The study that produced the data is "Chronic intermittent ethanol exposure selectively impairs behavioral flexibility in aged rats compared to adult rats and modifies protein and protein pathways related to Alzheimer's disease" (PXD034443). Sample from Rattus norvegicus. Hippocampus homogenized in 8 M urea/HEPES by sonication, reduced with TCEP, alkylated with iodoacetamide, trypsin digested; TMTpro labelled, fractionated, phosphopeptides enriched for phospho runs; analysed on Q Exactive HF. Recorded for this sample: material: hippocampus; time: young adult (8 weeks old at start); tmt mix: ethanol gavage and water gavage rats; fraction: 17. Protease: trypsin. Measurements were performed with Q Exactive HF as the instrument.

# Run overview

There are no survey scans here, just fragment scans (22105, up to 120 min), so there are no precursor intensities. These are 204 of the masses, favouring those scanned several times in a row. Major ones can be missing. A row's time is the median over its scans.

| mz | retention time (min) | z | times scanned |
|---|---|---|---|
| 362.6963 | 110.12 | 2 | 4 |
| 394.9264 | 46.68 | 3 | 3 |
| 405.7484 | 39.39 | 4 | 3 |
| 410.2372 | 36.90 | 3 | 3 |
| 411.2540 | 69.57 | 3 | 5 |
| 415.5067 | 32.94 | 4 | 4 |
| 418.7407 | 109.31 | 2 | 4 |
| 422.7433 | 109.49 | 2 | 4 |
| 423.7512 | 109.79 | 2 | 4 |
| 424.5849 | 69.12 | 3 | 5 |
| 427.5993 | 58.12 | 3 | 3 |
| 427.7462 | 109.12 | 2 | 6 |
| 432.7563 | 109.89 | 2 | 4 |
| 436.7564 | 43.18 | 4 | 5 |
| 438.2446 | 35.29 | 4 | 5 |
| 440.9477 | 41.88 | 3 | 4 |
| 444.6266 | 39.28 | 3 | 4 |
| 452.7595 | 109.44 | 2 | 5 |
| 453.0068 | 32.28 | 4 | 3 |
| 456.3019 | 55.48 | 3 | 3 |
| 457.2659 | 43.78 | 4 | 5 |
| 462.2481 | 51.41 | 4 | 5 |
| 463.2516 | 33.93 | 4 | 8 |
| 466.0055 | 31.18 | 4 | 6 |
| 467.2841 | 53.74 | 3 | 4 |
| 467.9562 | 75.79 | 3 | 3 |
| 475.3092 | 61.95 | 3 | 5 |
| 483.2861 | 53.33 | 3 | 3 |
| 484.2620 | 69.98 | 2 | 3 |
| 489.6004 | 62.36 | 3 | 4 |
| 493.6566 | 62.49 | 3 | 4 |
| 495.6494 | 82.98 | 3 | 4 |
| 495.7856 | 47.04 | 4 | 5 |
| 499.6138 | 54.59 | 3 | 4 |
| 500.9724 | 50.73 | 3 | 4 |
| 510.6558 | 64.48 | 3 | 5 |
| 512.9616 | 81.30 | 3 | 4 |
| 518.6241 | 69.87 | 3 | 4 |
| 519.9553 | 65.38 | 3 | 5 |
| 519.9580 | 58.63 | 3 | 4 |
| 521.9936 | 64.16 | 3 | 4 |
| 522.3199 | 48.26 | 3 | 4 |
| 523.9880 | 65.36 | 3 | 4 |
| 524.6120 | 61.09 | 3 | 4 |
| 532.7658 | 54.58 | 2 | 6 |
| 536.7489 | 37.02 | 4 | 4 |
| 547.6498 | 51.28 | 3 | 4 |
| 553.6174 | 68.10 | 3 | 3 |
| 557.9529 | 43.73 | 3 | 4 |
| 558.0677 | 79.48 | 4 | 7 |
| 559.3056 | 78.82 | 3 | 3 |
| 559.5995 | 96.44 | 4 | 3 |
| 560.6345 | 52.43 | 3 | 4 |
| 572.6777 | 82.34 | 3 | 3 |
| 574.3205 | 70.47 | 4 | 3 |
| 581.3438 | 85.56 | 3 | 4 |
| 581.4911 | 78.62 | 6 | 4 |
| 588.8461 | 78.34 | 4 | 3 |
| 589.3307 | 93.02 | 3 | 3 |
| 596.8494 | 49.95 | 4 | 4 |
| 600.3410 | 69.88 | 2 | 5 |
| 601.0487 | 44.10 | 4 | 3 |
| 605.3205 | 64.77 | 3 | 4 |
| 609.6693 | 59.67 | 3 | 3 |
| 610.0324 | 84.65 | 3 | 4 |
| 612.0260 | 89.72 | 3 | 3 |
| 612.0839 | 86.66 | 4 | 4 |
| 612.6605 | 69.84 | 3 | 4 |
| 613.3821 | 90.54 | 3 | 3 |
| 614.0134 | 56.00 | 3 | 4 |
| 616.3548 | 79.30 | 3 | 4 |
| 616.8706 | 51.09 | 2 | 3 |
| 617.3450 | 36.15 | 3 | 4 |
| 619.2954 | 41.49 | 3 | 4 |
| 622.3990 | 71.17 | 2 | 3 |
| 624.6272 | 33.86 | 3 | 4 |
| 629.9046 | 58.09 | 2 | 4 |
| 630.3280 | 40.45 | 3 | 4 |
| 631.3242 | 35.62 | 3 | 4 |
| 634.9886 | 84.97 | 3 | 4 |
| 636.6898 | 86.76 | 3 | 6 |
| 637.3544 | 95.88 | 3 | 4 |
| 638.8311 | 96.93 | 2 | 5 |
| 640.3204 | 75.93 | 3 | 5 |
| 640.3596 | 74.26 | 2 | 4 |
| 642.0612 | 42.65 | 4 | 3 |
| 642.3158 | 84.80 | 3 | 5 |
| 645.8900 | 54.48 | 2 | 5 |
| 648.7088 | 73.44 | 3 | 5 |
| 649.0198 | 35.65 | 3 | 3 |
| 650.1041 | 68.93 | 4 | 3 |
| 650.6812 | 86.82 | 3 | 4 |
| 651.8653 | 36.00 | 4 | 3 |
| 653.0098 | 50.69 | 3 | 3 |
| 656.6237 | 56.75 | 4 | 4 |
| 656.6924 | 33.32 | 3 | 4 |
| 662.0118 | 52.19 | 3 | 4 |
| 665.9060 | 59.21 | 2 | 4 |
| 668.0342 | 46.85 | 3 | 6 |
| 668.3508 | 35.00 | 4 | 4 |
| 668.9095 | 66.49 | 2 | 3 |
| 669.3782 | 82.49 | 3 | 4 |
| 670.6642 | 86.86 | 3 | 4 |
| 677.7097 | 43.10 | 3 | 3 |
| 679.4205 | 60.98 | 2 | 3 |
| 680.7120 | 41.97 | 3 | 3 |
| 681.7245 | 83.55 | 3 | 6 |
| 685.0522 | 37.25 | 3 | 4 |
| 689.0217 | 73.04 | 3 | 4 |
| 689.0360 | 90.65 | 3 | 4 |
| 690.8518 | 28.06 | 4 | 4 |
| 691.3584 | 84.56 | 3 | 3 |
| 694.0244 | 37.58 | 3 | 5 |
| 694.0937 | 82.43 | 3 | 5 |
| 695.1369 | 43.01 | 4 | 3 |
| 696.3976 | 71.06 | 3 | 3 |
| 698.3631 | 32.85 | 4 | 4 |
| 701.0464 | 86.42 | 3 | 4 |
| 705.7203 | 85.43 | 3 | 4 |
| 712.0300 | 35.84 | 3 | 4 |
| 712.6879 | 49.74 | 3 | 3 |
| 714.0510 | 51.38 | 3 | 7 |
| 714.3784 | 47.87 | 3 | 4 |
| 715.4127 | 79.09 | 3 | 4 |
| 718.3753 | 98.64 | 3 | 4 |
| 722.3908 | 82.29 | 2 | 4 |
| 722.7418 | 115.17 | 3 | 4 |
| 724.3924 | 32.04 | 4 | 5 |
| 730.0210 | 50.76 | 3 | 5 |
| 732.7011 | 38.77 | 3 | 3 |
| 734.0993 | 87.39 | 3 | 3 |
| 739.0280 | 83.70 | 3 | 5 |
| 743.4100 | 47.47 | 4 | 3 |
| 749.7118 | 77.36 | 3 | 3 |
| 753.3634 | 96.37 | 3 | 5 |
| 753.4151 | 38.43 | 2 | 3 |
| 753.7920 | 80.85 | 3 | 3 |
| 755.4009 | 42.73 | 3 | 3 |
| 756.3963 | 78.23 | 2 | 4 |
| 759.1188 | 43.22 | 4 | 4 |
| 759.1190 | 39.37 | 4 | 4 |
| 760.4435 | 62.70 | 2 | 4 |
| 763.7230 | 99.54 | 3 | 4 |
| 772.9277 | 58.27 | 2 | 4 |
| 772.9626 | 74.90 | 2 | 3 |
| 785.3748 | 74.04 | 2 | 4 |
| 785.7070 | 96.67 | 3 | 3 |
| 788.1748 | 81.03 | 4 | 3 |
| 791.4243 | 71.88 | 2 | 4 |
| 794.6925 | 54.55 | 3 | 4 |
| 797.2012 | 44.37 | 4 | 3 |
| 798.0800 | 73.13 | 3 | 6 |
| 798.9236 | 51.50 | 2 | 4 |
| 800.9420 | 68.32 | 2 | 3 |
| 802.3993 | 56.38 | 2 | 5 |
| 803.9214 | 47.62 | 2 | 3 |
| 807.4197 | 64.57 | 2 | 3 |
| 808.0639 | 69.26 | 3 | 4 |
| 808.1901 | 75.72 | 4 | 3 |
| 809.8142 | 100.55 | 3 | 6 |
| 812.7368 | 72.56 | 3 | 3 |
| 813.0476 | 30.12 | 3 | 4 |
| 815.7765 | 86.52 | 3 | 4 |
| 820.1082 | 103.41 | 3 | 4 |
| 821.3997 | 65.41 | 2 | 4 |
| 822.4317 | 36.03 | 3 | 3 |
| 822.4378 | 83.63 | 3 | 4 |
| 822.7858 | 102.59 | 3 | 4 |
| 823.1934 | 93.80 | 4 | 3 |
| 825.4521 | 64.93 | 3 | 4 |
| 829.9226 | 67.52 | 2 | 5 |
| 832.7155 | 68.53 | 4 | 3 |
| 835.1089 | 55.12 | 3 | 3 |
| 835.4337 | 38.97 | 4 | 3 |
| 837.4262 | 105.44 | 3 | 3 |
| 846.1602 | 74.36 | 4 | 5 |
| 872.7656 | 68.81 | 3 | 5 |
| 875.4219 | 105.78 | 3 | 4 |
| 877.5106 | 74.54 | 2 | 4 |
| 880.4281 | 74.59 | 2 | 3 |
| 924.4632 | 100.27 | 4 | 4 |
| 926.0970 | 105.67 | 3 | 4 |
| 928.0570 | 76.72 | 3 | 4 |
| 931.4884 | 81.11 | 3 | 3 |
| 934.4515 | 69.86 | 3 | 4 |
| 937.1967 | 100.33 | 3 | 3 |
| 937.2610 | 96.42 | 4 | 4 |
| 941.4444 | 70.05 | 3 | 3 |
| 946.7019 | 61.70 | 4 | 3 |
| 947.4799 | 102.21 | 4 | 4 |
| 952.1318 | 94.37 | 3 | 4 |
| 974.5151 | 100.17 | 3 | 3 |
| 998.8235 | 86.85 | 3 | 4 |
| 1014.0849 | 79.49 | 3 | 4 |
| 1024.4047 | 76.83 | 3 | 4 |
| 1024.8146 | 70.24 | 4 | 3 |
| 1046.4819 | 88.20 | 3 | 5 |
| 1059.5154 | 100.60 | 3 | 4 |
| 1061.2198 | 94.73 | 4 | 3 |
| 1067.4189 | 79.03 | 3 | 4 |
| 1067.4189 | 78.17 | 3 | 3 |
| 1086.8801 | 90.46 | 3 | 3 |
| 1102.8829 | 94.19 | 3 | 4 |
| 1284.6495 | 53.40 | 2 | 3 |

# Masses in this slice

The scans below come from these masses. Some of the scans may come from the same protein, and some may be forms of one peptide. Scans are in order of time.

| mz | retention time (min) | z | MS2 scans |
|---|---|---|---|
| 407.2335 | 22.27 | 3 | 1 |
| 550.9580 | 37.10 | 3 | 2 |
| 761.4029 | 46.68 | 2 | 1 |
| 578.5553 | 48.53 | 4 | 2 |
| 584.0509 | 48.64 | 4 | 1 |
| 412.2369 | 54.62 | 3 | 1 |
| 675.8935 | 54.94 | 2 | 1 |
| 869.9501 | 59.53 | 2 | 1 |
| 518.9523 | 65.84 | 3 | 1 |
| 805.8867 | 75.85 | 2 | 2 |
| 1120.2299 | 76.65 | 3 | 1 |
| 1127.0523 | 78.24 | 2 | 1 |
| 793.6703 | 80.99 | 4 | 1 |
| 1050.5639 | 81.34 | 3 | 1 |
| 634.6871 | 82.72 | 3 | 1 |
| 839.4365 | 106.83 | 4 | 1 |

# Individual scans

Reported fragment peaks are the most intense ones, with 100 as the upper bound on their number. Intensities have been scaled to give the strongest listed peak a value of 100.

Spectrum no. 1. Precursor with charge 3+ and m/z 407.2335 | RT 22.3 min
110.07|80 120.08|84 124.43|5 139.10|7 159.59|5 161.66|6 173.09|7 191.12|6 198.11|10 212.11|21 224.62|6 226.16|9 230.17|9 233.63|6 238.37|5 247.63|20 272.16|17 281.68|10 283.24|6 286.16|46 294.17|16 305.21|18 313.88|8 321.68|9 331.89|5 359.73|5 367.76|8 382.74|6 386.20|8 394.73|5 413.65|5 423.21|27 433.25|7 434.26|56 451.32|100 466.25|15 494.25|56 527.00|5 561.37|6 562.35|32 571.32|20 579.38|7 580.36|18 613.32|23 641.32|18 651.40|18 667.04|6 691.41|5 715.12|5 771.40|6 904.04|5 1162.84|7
Interpretation: RHEAFQK[+304.2071]
Estimated probability: 95%
From: Spectrin beta chain, non-erythrocytic 2 (Sptbn2, Q9QWN8)
Fragment matches:
H immonium 110.07
F immonium 120.08
b3^2+ 212.11
y1^2+ 226.16
b4^2+ 247.63
y2-17^2+ 281.68
b2 294.17
intact tag 305.21
b3 423.21
y1 451.32
a4 466.25
b4 494.25
y2-18 561.37
y2-17 562.35
y2 579.38
a5 613.32
b5 641.32

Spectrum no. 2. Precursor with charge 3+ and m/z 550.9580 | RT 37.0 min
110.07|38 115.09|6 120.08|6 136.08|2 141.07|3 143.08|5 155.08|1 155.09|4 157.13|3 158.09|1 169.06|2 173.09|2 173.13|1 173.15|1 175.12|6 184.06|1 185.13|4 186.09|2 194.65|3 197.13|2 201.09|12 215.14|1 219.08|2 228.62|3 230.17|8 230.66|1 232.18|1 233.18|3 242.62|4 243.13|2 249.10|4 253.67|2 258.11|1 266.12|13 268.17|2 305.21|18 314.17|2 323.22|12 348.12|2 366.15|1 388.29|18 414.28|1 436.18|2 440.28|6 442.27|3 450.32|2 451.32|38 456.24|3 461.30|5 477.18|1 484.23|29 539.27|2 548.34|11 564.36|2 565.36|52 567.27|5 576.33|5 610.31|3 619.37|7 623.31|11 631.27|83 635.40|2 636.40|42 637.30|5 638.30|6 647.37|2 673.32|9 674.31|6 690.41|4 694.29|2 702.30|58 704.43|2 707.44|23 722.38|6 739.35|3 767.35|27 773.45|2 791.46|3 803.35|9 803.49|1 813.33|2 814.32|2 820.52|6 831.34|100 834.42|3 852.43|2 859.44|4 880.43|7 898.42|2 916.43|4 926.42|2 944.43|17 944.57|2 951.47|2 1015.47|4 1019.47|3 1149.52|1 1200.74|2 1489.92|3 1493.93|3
Interpretation: HQAFM[+15.9949]AELAANK[+304.2071]
Estimated probability: 99%
From: Spectrin beta chain, non-erythrocytic 2 (Sptbn2, Q9QWN8)
Fragment matches:
H immonium 110.07
internal AA-28 115.09
F immonium 120.08
internal AA 143.08
internal LA-28 157.13
internal AN-28 158.09
internal AE-28 173.09
internal LA 185.13
internal AN 186.09
internal AE 201.09
internal EL-28 215.14
internal M[+15.9949]A 219.08
b4^2+ 242.62
internal EL 243.13
b2-17 249.10
b2 266.12
intact tag 305.21
internal AEL 314.17
internal M[+15.9949]AE 348.12
internal AFM[+15.9949] 366.15
y1 451.32
a4 456.24
b4 484.23
y2-17 548.34
y2 565.36
b5-64 567.27
y3-17 619.37
b5 631.27
y3 636.40
b6-64 638.30
a6 674.31
y4-17 690.41
b6 702.30
y4 707.44
b7-64 767.35
a7 803.35
y5-17 803.49
b7-18 813.33
b7-17 814.32
y5 820.52
b7 831.34
b8-64 880.43
a8 916.43
b8-18 926.42
b8 944.43
b9-64 951.47
b9 1015.47

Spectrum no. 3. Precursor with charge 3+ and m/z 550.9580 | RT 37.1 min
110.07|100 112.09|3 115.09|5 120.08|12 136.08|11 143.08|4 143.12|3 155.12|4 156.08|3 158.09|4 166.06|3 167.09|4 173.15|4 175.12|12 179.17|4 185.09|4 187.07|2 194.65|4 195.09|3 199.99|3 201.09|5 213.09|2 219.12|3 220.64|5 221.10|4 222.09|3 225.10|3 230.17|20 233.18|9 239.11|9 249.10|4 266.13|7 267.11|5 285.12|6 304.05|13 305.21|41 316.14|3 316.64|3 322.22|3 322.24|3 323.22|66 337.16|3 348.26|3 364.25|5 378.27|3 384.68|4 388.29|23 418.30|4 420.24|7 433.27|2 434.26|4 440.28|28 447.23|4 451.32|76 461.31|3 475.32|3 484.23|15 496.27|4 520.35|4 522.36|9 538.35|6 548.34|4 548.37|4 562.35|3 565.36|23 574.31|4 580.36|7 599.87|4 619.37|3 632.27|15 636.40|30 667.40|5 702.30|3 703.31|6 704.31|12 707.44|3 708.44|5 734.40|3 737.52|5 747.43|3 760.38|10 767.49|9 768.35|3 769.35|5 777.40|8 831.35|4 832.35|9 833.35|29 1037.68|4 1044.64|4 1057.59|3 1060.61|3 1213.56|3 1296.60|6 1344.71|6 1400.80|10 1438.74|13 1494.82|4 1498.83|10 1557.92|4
The same precursor as scan 2 and at about the same time. Recurring here: that scan's b2, b4, b6, b7, y1, y2, y3 and y4.
Interpretation: HQAFM[+15.9949]AELAANK[+304.2071]
Estimated probability: 99%
From: Spectrin beta chain, non-erythrocytic 2 (Sptbn2, Q9QWN8)
Fragment matches:
H immonium 110.07
F immonium 120.08
b2-17 249.10
b2 266.13
intact tag 305.21
b5^2+ 316.14
b3 337.16
y1 451.32
b4 484.23
y2-17 548.34
y2 565.36
y3-17 619.37
y3 636.40
b6 702.30
y4 707.44
b7 831.35

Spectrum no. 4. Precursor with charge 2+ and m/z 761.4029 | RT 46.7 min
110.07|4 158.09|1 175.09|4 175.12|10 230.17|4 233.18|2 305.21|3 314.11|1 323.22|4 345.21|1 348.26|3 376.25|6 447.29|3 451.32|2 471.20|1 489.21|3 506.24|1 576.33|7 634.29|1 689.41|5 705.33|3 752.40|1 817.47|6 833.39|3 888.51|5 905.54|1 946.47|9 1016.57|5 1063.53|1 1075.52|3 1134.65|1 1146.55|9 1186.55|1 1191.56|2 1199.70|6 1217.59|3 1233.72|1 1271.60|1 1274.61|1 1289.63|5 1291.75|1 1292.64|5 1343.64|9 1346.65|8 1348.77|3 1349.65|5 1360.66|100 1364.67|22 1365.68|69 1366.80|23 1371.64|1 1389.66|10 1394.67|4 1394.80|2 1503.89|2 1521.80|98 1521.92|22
Interpretation: [+304.2071]-AAELQAQW[+15.9949]ER
Estimated probability: 75%
From: Spectrin beta chain, non-erythrocytic 2 (Sptbn2, Q9QWN8), if the peptide is right
Fragment matches:
y1-17 158.09
y1 175.12
intact tag 305.21
a1 348.26
b1 376.25
b2 447.29
y3-17 489.21
y3 506.24
b3 576.33
y4 634.29
b4 689.41
y5 705.33
p-18^2+ 752.40
b5 817.47
y6 833.39
b6 888.51
y7 946.47
b7 1016.57
y8 1075.52
y9 1146.55
p 1521.80

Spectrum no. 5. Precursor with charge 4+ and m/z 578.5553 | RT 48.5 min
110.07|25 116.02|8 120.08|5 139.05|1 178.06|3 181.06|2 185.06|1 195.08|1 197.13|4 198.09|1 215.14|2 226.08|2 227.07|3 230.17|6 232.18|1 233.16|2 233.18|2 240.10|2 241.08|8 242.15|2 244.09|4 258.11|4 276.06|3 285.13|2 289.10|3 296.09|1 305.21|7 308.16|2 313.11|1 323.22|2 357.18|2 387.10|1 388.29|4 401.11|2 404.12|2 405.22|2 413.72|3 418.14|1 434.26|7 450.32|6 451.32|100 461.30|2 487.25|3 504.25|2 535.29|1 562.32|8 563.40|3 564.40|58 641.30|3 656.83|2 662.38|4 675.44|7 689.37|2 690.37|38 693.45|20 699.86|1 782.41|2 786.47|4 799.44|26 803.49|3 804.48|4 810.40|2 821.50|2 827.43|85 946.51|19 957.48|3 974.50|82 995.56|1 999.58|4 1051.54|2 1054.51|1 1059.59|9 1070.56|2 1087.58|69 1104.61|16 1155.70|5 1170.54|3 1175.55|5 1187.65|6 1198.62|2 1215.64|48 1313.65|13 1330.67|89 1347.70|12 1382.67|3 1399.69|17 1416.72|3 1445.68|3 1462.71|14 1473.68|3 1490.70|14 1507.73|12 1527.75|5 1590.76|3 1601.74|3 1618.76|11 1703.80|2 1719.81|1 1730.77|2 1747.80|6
Interpretation: [+304.2071]-EQQHFLQDC[+57.0215]QELK[+304.2071]
Estimated probability: 99%
From: Spectrin beta chain, non-erythrocytic 2 (Sptbn2, Q9QWN8)
Fragment matches:
H immonium 110.07
F immonium 120.08
internal QE-18 240.10
internal LQ 242.15
internal QD 244.09
internal QE 258.11
internal DC[+57.0215] 276.06
internal HF 285.13
internal C[+57.0215]Q 289.10
intact tag 305.21
internal LQD 357.18
internal QDC[+57.0215] 404.12
b4-18^2+ 405.22
internal C[+57.0215]QE 418.14
b1 434.26
y1 451.32
internal FLQD 504.25
b6-18^2+ 535.29
b2 562.32
y2 564.40
b8-18^2+ 656.83
a3 662.38
y3-18 675.44
b3 690.37
y3 693.45
a4 799.44
y4-18 803.49
y4-17 804.48
b4-17 810.40
y4 821.50
b4 827.43
a5 946.51
b5-17 957.48
b5 974.50
a6 1059.59
b6-17 1070.56
b6 1087.58
a7 1187.65
b7-17 1198.62
b7 1215.64
b8-17 1313.65
b8 1330.67
a9 1462.71
b9-17 1473.68
b9 1490.70
a10 1590.76
b10-17 1601.74
b10 1618.76
a11 1719.81
b11-17 1730.77
b11 1747.80

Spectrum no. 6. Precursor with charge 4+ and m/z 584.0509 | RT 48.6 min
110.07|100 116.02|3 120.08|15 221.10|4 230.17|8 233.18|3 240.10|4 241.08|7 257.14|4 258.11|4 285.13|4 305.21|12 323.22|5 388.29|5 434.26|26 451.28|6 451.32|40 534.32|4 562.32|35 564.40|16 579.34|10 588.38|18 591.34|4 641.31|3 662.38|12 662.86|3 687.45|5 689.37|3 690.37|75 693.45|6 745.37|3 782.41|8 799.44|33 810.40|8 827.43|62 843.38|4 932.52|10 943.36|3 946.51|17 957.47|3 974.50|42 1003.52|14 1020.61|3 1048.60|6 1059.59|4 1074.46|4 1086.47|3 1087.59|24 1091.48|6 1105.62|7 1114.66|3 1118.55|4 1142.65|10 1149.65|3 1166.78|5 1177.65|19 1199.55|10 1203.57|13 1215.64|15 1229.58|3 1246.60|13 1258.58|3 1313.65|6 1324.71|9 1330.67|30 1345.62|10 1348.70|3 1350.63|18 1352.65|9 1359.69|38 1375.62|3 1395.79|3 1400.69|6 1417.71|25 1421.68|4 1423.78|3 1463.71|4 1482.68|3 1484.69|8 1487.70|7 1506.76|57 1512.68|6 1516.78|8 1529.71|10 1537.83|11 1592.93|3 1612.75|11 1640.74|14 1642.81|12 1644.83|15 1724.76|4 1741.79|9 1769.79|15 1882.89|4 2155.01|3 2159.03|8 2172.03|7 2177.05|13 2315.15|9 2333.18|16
Compared with scan 5, the neutral mass is about 21.98 Da heavier. Recurring here: that scan's b3, b4, b5, b6, b7, y1, y2 and y3. Shifted by that mass: scan 5's b8 to 1352.65, b9 to 1512.68, b10 to 1640.74, b11 to 1769.79.
Interpretation: [+304.2071]-EQQHFLQDC[+57.0215]QELK[+304.2071] and a sodium ion in place of a proton (+21.982 Da), position not fixed by the fragments
Estimated probability: 90%
From: Spectrin beta chain, non-erythrocytic 2 (Sptbn2, Q9QWN8)
Fragment matches:
H immonium 110.07
F immonium 120.08
internal QE-18 240.10
internal HF-28 257.14
internal QE 258.11
internal HF 285.13
intact tag 305.21
b1 434.26
y1 451.32
a2 534.32
b2 562.32
y2 564.40
a3 662.38
b3 690.37
y3 693.45
y9-17^2+ 745.37
a4 799.44
b4-17 810.40
b4 827.43
a5 946.51
b5-17 957.47
b5 974.50
a6 1059.59
b6 1087.59
y6 1118.55
b7 1215.64
y7-17 1229.58
y7 1246.60
b8 1352.65
y8 1359.69
a9 1484.69
y9 1506.76
b9 1512.68
a10 1612.75
b10 1640.74
a11 1741.79
b11 1769.79
p 2333.18

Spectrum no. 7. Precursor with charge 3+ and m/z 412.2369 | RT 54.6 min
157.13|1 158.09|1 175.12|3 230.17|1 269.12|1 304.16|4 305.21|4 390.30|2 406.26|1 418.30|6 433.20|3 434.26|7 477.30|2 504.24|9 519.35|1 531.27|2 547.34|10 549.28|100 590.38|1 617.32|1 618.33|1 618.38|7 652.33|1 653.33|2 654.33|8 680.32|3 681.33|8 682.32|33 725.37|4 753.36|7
Interpretation: [+304.2071]-LEALAEER
Estimated probability: 99%
From: Spectrin beta chain, non-erythrocytic 2 (Sptbn2, Q9QWN8)
Fragment matches:
y1-17 158.09
y1 175.12
y2 304.16
intact tag 305.21
a1 390.30
b1 418.30
y3 433.20
y4 504.24
a2 519.35
b2 547.34
a3 590.38
y5 617.32
b3 618.38

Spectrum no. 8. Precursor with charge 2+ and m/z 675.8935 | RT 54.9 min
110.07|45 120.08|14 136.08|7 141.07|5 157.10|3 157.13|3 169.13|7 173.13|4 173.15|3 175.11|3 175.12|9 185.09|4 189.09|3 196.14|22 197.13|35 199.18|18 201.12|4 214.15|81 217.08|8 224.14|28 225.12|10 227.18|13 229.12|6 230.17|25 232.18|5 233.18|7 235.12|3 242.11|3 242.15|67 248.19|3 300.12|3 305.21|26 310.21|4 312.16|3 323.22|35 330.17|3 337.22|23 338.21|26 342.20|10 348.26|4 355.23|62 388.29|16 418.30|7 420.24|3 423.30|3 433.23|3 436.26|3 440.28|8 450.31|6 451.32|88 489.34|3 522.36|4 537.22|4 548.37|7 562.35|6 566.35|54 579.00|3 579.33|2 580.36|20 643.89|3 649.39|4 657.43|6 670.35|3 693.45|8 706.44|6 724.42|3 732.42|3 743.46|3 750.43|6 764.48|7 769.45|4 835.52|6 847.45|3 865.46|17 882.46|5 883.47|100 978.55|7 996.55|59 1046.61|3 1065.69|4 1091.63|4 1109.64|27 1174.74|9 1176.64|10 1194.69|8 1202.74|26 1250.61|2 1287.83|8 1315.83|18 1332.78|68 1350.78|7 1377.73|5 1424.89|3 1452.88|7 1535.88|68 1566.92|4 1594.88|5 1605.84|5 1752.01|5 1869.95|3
Interpretation: QLLLDTTDK[+304.2071]
Estimated probability: 99%
From: Spectrin beta chain, non-erythrocytic 2 (Sptbn2, Q9QWN8)
Fragment matches:
internal DT-28 189.09
internal LL-28 199.18
internal LD-28 201.12
a2 214.15
internal DT 217.08
b2-18 224.14
b2-17 225.12
internal LL 227.18
internal LD 229.12
b2 242.15
intact tag 305.21
internal LDT-18 312.16
internal LDT 330.17
b3-18 337.22
b3-17 338.21
internal LLD 342.20
b3 355.23
y5-18^2+ 433.23
b4-18 450.31
y1 451.32
y2 566.35
y3-18 649.39
y4-18 750.43
y5-18 865.46
b8-18 882.46
y5 883.47
y6-18 978.55
y6 996.55
y7-18 1091.63
y7 1109.64
p 1350.78

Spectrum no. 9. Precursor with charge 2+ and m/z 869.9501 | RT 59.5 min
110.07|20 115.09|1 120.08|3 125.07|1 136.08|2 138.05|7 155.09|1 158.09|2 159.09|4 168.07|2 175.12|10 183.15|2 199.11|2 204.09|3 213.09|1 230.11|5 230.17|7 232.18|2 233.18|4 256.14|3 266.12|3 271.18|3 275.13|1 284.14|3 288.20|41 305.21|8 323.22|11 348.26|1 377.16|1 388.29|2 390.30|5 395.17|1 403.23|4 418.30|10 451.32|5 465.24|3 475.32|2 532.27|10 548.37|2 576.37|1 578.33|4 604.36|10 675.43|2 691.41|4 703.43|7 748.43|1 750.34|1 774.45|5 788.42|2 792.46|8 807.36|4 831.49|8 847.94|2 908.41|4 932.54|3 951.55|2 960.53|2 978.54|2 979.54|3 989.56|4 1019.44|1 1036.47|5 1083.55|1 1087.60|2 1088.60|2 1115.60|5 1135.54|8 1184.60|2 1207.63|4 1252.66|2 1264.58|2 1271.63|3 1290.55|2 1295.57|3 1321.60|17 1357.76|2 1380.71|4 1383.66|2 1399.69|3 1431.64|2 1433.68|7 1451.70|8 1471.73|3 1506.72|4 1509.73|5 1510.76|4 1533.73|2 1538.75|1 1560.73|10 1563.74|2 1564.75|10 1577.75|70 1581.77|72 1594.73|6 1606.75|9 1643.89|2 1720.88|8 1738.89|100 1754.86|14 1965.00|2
Interpretation: [+304.2071]-LGEVQTGW[+31.9898]EDLR
Estimated probability: 90%
From: Spectrin beta chain, non-erythrocytic 2 (Sptbn2, Q9QWN8)
Fragment matches:
y1-17 158.09
W immonium 159.09
y1 175.12
y2-17 271.18
y2 288.20
intact tag 305.21
a1 390.30
y3 403.23
b1 418.30
b2 475.32
y4 532.27
a3 576.37
b3 604.36
a4 675.43
b4 703.43
y5 750.34
y6 807.36
b5 831.49
y7 908.41
b6 932.54
b7 989.56
y8-17 1019.44
y8 1036.47
y9 1135.54
b8 1207.63
y10 1264.58
y11 1321.60
b10-18 1433.68
b10 1451.70
p 1738.89

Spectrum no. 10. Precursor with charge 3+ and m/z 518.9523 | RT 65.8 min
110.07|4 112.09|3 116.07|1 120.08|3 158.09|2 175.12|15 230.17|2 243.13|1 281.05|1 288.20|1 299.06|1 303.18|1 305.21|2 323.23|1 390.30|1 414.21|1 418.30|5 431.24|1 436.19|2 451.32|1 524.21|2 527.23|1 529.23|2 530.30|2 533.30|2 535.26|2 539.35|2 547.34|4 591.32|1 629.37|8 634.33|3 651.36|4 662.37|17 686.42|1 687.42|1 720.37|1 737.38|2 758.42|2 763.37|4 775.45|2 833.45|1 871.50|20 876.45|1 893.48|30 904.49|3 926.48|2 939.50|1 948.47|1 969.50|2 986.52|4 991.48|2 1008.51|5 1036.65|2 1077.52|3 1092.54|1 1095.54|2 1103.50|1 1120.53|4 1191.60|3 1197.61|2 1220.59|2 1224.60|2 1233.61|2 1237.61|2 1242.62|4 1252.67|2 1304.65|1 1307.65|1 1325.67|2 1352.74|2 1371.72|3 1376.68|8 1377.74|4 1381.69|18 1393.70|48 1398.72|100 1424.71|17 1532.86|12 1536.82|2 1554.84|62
Interpretation: [+304.2071]-LEDLEVVQQR with a sodium ion in place of a proton (+21.982 Da) (unlocalised)
Estimated probability: 90%
From: Spectrin beta chain, non-erythrocytic 2 (Sptbn2, Q9QWN8)
Fragment matches:
R-17 immonium 112.09
y1-17 158.09
y1 175.12
y2 303.18
intact tag 305.21
a1 390.30
y3-17 414.21
b1 418.30
y3 431.24
y4 530.30
b2 547.34
y5 629.37
b3 662.37
y6-17 763.37
b4 775.45
y7-17 876.45
y7 893.48
b5 926.48
y8-17 991.48
y8 1008.51
y9-17 1120.53
b8 1252.67
p 1554.84

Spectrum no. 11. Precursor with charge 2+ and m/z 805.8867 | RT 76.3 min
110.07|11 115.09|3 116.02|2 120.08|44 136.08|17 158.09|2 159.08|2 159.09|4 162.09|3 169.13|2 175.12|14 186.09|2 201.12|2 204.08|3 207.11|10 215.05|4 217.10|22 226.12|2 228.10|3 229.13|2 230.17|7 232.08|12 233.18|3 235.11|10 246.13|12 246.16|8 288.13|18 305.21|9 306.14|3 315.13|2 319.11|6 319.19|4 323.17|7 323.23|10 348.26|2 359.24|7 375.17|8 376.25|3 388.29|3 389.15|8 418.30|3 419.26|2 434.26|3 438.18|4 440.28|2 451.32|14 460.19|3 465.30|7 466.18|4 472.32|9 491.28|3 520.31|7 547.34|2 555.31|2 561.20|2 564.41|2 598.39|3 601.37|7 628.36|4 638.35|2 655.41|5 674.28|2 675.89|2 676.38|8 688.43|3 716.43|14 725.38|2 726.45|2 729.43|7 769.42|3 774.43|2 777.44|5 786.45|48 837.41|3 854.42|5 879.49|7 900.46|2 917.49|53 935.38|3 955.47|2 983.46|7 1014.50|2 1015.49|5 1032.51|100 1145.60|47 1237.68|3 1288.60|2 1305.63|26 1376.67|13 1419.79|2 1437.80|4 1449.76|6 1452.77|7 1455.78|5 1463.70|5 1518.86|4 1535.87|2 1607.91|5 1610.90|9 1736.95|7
Interpretation: FSAC[+57.0215]IDMGQELLAR
Estimated probability: 99%
From: Spectrin beta chain, non-erythrocytic 2 (Sptbn2, Q9QWN8)
Fragment matches:
F immonium 120.08
y1-17 158.09
internal SA 159.08
y1 175.12
internal GQ 186.09
internal AC[+57.0215]-28 204.08
a2 207.11
b2-18 217.10
y2-17 229.13
internal AC[+57.0215] 232.08
b2 235.11
y2 246.16
b3-18 288.13
b3 306.14
internal GQE 315.13
internal SAC[+57.0215] 319.11
y3 359.24
internal C[+57.0215]ID 389.15
a4 438.18
internal AC[+57.0215]ID 460.19
b4 466.18
y4 472.32
y5 601.37
y6 729.43
y7-17 769.42
y7 786.45
y8-17 900.46
y8 917.49
y9-18 1014.50
y9-17 1015.49
y9 1032.51
y10 1145.60
y11-17 1288.60
y11 1305.63
y12 1376.67
y13 1463.70

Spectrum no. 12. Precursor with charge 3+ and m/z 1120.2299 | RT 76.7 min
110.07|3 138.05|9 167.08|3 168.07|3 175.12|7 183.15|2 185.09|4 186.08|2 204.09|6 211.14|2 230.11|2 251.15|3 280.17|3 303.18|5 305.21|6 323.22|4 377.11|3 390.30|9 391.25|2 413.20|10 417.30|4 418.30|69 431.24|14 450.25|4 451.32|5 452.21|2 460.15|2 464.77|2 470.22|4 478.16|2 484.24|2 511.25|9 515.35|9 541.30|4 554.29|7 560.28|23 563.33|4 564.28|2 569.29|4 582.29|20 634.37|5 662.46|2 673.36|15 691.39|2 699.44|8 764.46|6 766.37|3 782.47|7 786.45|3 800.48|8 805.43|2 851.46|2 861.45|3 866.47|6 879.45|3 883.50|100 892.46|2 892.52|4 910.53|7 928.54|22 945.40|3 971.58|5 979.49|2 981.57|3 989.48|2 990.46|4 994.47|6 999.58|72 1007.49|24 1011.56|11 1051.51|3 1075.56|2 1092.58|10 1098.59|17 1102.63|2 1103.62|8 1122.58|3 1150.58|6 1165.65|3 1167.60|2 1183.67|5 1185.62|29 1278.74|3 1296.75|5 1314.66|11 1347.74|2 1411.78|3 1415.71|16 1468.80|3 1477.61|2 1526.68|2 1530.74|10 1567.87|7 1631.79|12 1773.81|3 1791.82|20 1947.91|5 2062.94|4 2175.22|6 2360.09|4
Interpretation: [+304.2071]-LPPSTQAPSIN[+0.9840]GVC[+57.0215]TDTESSQPLLEQQR
Estimated probability: 99%
From: Spectrin beta chain, non-erythrocytic 2 (Sptbn2, Q9QWN8)
Fragment matches:
internal PS-18 167.08
y1 175.12
internal PL-28 183.15
internal PS 185.09
internal PL 211.14
internal TQ 230.11
y2 303.18
intact tag 305.21
internal C[+57.0215]TD 377.11
a1 390.30
internal PSIN[+0.9840] 413.20
b1 418.30
y3 431.24
internal PSIN[+0.9840]G 470.22
internal C[+57.0215]TDT 478.16
internal PPSTQ 511.25
b2 515.35
y4 560.28
internal PSIN[+0.9840]GV 569.29
internal PPSTQA 582.29
y5 673.36
b4 699.44
b5-18 782.47
y6 786.45
b5 800.48
y7-17 866.47
y7 883.50
b6-18 910.53
b6 928.54
a7 971.58
b7-18 981.57
b7 999.58
y8 1011.56
y9 1098.59
b9-18 1165.65
y10-18 1167.60
b9 1183.67
y10 1185.62
b10-18 1278.74
b10 1296.75
y11 1314.66
b11 1411.78
y12 1415.71
b12 1468.80
y13 1530.74
b13 1567.87
y14 1631.79
y15-18 1773.81
y15 1791.82
y17 1947.91
y18 2062.94
y21 2360.09

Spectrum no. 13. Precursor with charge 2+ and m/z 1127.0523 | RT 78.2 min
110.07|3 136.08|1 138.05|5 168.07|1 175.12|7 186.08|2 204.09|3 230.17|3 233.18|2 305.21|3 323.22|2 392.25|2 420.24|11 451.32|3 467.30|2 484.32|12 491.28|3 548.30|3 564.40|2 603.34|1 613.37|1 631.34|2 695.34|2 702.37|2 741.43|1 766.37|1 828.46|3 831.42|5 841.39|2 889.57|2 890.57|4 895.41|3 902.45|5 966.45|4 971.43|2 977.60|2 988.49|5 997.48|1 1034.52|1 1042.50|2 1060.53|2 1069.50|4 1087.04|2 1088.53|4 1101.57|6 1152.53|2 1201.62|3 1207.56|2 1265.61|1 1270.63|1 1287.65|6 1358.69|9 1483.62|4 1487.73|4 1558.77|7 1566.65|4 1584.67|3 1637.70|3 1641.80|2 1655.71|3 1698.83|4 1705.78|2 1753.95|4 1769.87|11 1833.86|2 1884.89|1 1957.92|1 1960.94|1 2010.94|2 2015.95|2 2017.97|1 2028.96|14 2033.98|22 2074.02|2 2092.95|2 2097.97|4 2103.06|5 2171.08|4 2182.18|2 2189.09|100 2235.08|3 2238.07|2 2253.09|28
Interpretation: [+304.2071]-DAGM[+15.9949]AEAWLC[+57.0215]SQEPLVR
Estimated probability: 99%
From: Spectrin beta chain, non-erythrocytic 2 (Sptbn2, Q9QWN8)
Fragment matches:
y1 175.12
intact tag 305.21
a1 392.25
b1 420.24
y4-17 467.30
y4 484.32
b2 491.28
b3 548.30
y5 613.37
b4-64 631.34
b4 695.34
b5-64 702.37
y6 741.43
b5 766.37
y7 828.46
b6-64 831.42
b6 895.41
b7-64 902.45
b7 966.45
y8 988.49
b8-64 1088.53
y9 1101.57
b8 1152.53
b9-64 1201.62
b9 1265.61
y10-17 1270.63
y10 1287.65
y11 1358.69
y12 1487.73
y13 1558.77
y14-64 1641.80
y15-64 1698.83
b13-64 1705.78
y16-64 1769.87
y16 1833.86
p 2253.09

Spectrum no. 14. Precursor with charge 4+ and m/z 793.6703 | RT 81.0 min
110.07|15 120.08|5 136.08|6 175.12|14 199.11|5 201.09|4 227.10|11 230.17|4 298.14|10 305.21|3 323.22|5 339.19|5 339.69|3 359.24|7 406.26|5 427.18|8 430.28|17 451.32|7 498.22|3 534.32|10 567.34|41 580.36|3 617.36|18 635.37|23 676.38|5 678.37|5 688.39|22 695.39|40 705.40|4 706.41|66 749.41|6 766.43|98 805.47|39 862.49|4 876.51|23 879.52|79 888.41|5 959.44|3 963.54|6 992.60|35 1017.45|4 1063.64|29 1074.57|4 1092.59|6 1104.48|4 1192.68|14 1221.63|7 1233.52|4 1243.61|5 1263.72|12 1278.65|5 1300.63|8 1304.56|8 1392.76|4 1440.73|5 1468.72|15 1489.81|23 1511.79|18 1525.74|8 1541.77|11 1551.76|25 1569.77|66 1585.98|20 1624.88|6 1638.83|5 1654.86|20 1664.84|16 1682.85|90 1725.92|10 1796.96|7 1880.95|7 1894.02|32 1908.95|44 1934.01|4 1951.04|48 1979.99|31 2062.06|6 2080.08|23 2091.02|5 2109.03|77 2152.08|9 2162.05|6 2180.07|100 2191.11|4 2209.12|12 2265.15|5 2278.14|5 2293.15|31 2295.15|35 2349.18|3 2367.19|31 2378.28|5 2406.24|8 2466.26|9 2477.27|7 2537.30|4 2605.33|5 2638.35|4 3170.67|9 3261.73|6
Interpretation: no peptide assigned

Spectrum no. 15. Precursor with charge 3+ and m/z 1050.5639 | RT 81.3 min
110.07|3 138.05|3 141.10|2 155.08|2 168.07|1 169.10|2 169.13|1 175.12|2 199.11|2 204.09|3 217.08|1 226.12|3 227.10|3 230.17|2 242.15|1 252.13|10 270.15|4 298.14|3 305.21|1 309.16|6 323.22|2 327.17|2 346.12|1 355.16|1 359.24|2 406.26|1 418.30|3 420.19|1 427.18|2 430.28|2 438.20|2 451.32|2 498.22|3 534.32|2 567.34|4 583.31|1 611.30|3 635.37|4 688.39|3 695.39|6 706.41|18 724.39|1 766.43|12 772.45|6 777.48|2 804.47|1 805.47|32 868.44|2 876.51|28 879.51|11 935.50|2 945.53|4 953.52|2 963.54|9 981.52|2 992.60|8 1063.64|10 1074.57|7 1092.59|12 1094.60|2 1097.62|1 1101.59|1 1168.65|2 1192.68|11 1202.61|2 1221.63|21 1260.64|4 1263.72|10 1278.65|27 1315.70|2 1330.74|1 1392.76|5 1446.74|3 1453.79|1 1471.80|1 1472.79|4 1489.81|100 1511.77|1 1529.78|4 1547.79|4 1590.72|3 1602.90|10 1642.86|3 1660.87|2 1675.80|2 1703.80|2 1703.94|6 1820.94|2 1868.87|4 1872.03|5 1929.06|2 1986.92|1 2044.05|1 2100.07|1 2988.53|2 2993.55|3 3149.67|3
Interpretation: [+304.2071]-TQTAVASEEGPATLPEAEALLAQHAALR
Estimated probability: 99%
From: Spectrin beta chain, non-erythrocytic 2 (Sptbn2, Q9QWN8)
Fragment matches:
H immonium 110.07
internal PA-28 141.10
internal GP 155.08
internal PA 169.10
y1 175.12
internal PE-28 199.11
internal SE 217.08
internal GPA 226.12
internal PE 227.10
internal AVA 242.15
internal PAT-18 252.13
internal PAT 270.15
internal PEA 298.14
intact tag 305.21
internal GPAT 327.17
internal SEE 346.12
internal EGPA 355.16
y3 359.24
b1 406.26
internal PEAE 427.18
y4 430.28
internal PEAEA 498.22
b2 534.32
y5 567.34
internal PEAEAL 611.30
b3 635.37
b4-18 688.39
y6 695.39
b4 706.41
y7 766.43
a5 777.48
b5 805.47
b6 876.51
y8 879.51
b7-18 945.53
b7 963.54
y9 992.60
y10 1063.64
b8-18 1074.57
b8 1092.59
y11 1192.68
b9 1221.63
b10-18 1260.64
y12 1263.72
b10 1278.65
y13 1392.76
b12 1446.74
y14-18 1471.80
y14-17 1472.79
y14 1489.81
b13-18 1529.78
b13 1547.79
y15 1602.90
b14-18 1642.86
b14 1660.87
y16 1703.94
y18 1872.03
y19 1929.06
p 3149.67

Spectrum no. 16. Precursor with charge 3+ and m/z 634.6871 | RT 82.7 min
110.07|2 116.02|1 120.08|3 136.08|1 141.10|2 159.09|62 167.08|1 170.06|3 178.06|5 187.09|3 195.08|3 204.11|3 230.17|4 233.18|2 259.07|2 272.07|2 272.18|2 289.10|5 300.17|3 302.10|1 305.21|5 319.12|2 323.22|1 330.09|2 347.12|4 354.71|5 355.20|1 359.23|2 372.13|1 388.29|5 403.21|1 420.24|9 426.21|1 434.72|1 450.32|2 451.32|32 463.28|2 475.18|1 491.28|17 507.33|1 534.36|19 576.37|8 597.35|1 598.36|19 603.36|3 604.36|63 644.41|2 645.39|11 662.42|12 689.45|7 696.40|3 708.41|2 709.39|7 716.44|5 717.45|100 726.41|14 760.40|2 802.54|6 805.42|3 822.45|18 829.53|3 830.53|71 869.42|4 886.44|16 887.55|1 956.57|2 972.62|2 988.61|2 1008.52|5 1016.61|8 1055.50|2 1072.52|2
Interpretation: [+304.2071]-DALLLWC[+57.0215]QM[+15.9949]K[+304.2071]
Estimated probability: 99%
From: Spectrin beta chain, non-erythrocytic 2 (Sptbn2, Q9QWN8)
Fragment matches:
W immonium 159.09
internal LW-28 272.18
internal C[+57.0215]Q 289.10
internal LW 300.17
intact tag 305.21
internal WC[+57.0215]-28 319.12
internal WC[+57.0215] 347.12
y3-17^2+ 355.20
b1 420.24
y1 451.32
a2 463.28
internal WC[+57.0215]Q 475.18
b2 491.28
y2-64 534.36
a3 576.37
y2 598.36
b3 604.36
y3-64 662.42
a4 689.45
y3-18 708.41
y3-17 709.39
b4 717.45
y3 726.41
a5 802.54
y4-64 822.45
b5 830.53
y4-17 869.42
y4 886.44
a6 988.61
y5-64 1008.52
b6 1016.61
y5-17 1055.50
y5 1072.52

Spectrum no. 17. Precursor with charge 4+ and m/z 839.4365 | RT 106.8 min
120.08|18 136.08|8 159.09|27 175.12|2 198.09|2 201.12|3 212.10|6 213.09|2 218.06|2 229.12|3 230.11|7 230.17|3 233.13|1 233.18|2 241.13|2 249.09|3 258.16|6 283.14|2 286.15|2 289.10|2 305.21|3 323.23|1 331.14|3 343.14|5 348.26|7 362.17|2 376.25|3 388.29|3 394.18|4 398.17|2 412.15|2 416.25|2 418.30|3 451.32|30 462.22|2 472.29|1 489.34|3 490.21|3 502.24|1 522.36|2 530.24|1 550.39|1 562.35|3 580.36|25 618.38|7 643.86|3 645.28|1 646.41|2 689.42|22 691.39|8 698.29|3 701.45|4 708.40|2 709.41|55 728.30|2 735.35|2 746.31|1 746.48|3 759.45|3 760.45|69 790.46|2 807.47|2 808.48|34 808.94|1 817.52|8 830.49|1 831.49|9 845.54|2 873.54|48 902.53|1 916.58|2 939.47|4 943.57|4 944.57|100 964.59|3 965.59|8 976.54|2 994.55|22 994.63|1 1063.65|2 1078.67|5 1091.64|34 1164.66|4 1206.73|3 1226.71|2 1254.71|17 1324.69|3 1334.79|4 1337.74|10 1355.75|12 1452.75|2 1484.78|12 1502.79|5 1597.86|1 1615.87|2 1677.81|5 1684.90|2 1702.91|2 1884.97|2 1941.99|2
Interpretation: [+304.2071]-ALEAALAFYTM[+15.9949]LSEAGAC[+57.0215]GLWVEEK[+304.2071]
Estimated probability: 99%
From: Spectrin beta chain, non-erythrocytic 2 (Sptbn2, Q9QWN8)
Fragment matches:
F immonium 120.08
Y immonium 136.08
W immonium 159.09
internal LS 201.12
internal C[+57.0215]G 218.06
internal VE 229.12
internal TM[+15.9949] 249.09
internal WV-28 258.16
internal WV 286.15
internal GAC[+57.0215] 289.10
intact tag 305.21
internal C[+57.0215]GL 331.14
a1 348.26
internal TM[+15.9949]L 362.17
b1 376.25
internal YTM[+15.9949] 412.15
y1 451.32
b2 489.34
y2-18 562.35
y2 580.36
b3 618.38
b4 689.42
y3-18 691.39
y3 709.41
b5 760.45
y4-18 790.46
y4 808.48
a6 845.54
b6 873.54
a7 916.58
b7 944.57
y5-18 976.54
y5 994.55
a8 1063.65
b8 1091.64
y7 1164.66
a9 1226.71
b9 1254.71
y8 1324.69
b10-18 1337.74
b10 1355.75
y10 1452.75
b11-18 1484.78
b11 1502.79
b12-18 1597.86
b12 1615.87
b13-18 1684.90
b13 1702.91
b15-18 1884.97
b16-18 1941.99

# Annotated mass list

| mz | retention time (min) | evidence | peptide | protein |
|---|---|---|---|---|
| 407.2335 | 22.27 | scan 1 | RHEAFQK[+304.2071] | Sptbn2 |
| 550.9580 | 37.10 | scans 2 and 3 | HQAFM[+15.9949]AELAANK[+304.2071] | Sptbn2 |
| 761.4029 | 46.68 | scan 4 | [+304.2071]-AAELQAQW[+15.9949]ER (uncertain) | Sptbn2, if the peptide is right |
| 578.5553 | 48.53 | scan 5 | [+304.2071]-EQQHFLQDC[+57.0215]QELK[+304.2071] | Sptbn2 |
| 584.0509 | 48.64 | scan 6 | [+304.2071]-EQQHFLQDC[+57.0215]QELK[+304.2071], carrying a sodium ion in place of a proton (+21.982 Da) at an undetermined site | Sptbn2 |
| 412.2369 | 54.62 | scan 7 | [+304.2071]-LEALAEER | Sptbn2 |
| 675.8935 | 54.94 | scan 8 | QLLLDTTDK[+304.2071] | Sptbn2 |
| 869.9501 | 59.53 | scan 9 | [+304.2071]-LGEVQTGW[+31.9898]EDLR | Sptbn2 |
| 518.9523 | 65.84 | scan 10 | [+304.2071]-LEDLEVVQQR with a sodium ion in place of a proton (+21.982 Da) (unlocalised) | Sptbn2 |
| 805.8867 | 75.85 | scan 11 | FSAC[+57.0215]IDMGQELLAR | Sptbn2 |
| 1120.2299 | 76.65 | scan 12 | [+304.2071]-LPPSTQAPSIN[+0.9840]GVC[+57.0215]TDTESSQPLLEQQR | Sptbn2 |
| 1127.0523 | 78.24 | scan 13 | [+304.2071]-DAGM[+15.9949]AEAWLC[+57.0215]SQEPLVR | Sptbn2 |
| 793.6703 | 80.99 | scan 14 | not assigned | - |
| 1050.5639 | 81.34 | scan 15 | [+304.2071]-TQTAVASEEGPATLPEAEALLAQHAALR | Sptbn2 |
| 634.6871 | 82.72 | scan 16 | [+304.2071]-DALLLWC[+57.0215]QM[+15.9949]K[+304.2071] | Sptbn2 |
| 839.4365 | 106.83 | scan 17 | [+304.2071]-ALEAALAFYTM[+15.9949]LSEAGAC[+57.0215]GLWVEEK[+304.2071] | Sptbn2 |

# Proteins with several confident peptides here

- Scans 1, 2, 3, 5, 6, 7, 8, 9, 10, 11, 12, 13, 15, 16 and 17: 13 peptides of Spectrin beta chain, non-erythrocytic 2 (Sptbn2, Q9QWN8). These scans cover residues 180-189, 732-739, 847-871, 884-893, 1040-1051, 1084-1111, 1279-1291, 1319-1330, 1901-1909, 1963-1976, 2021-2037, 2054-2060 and 2130-2157 of its 2388 residues. Scan 4 may belong here too.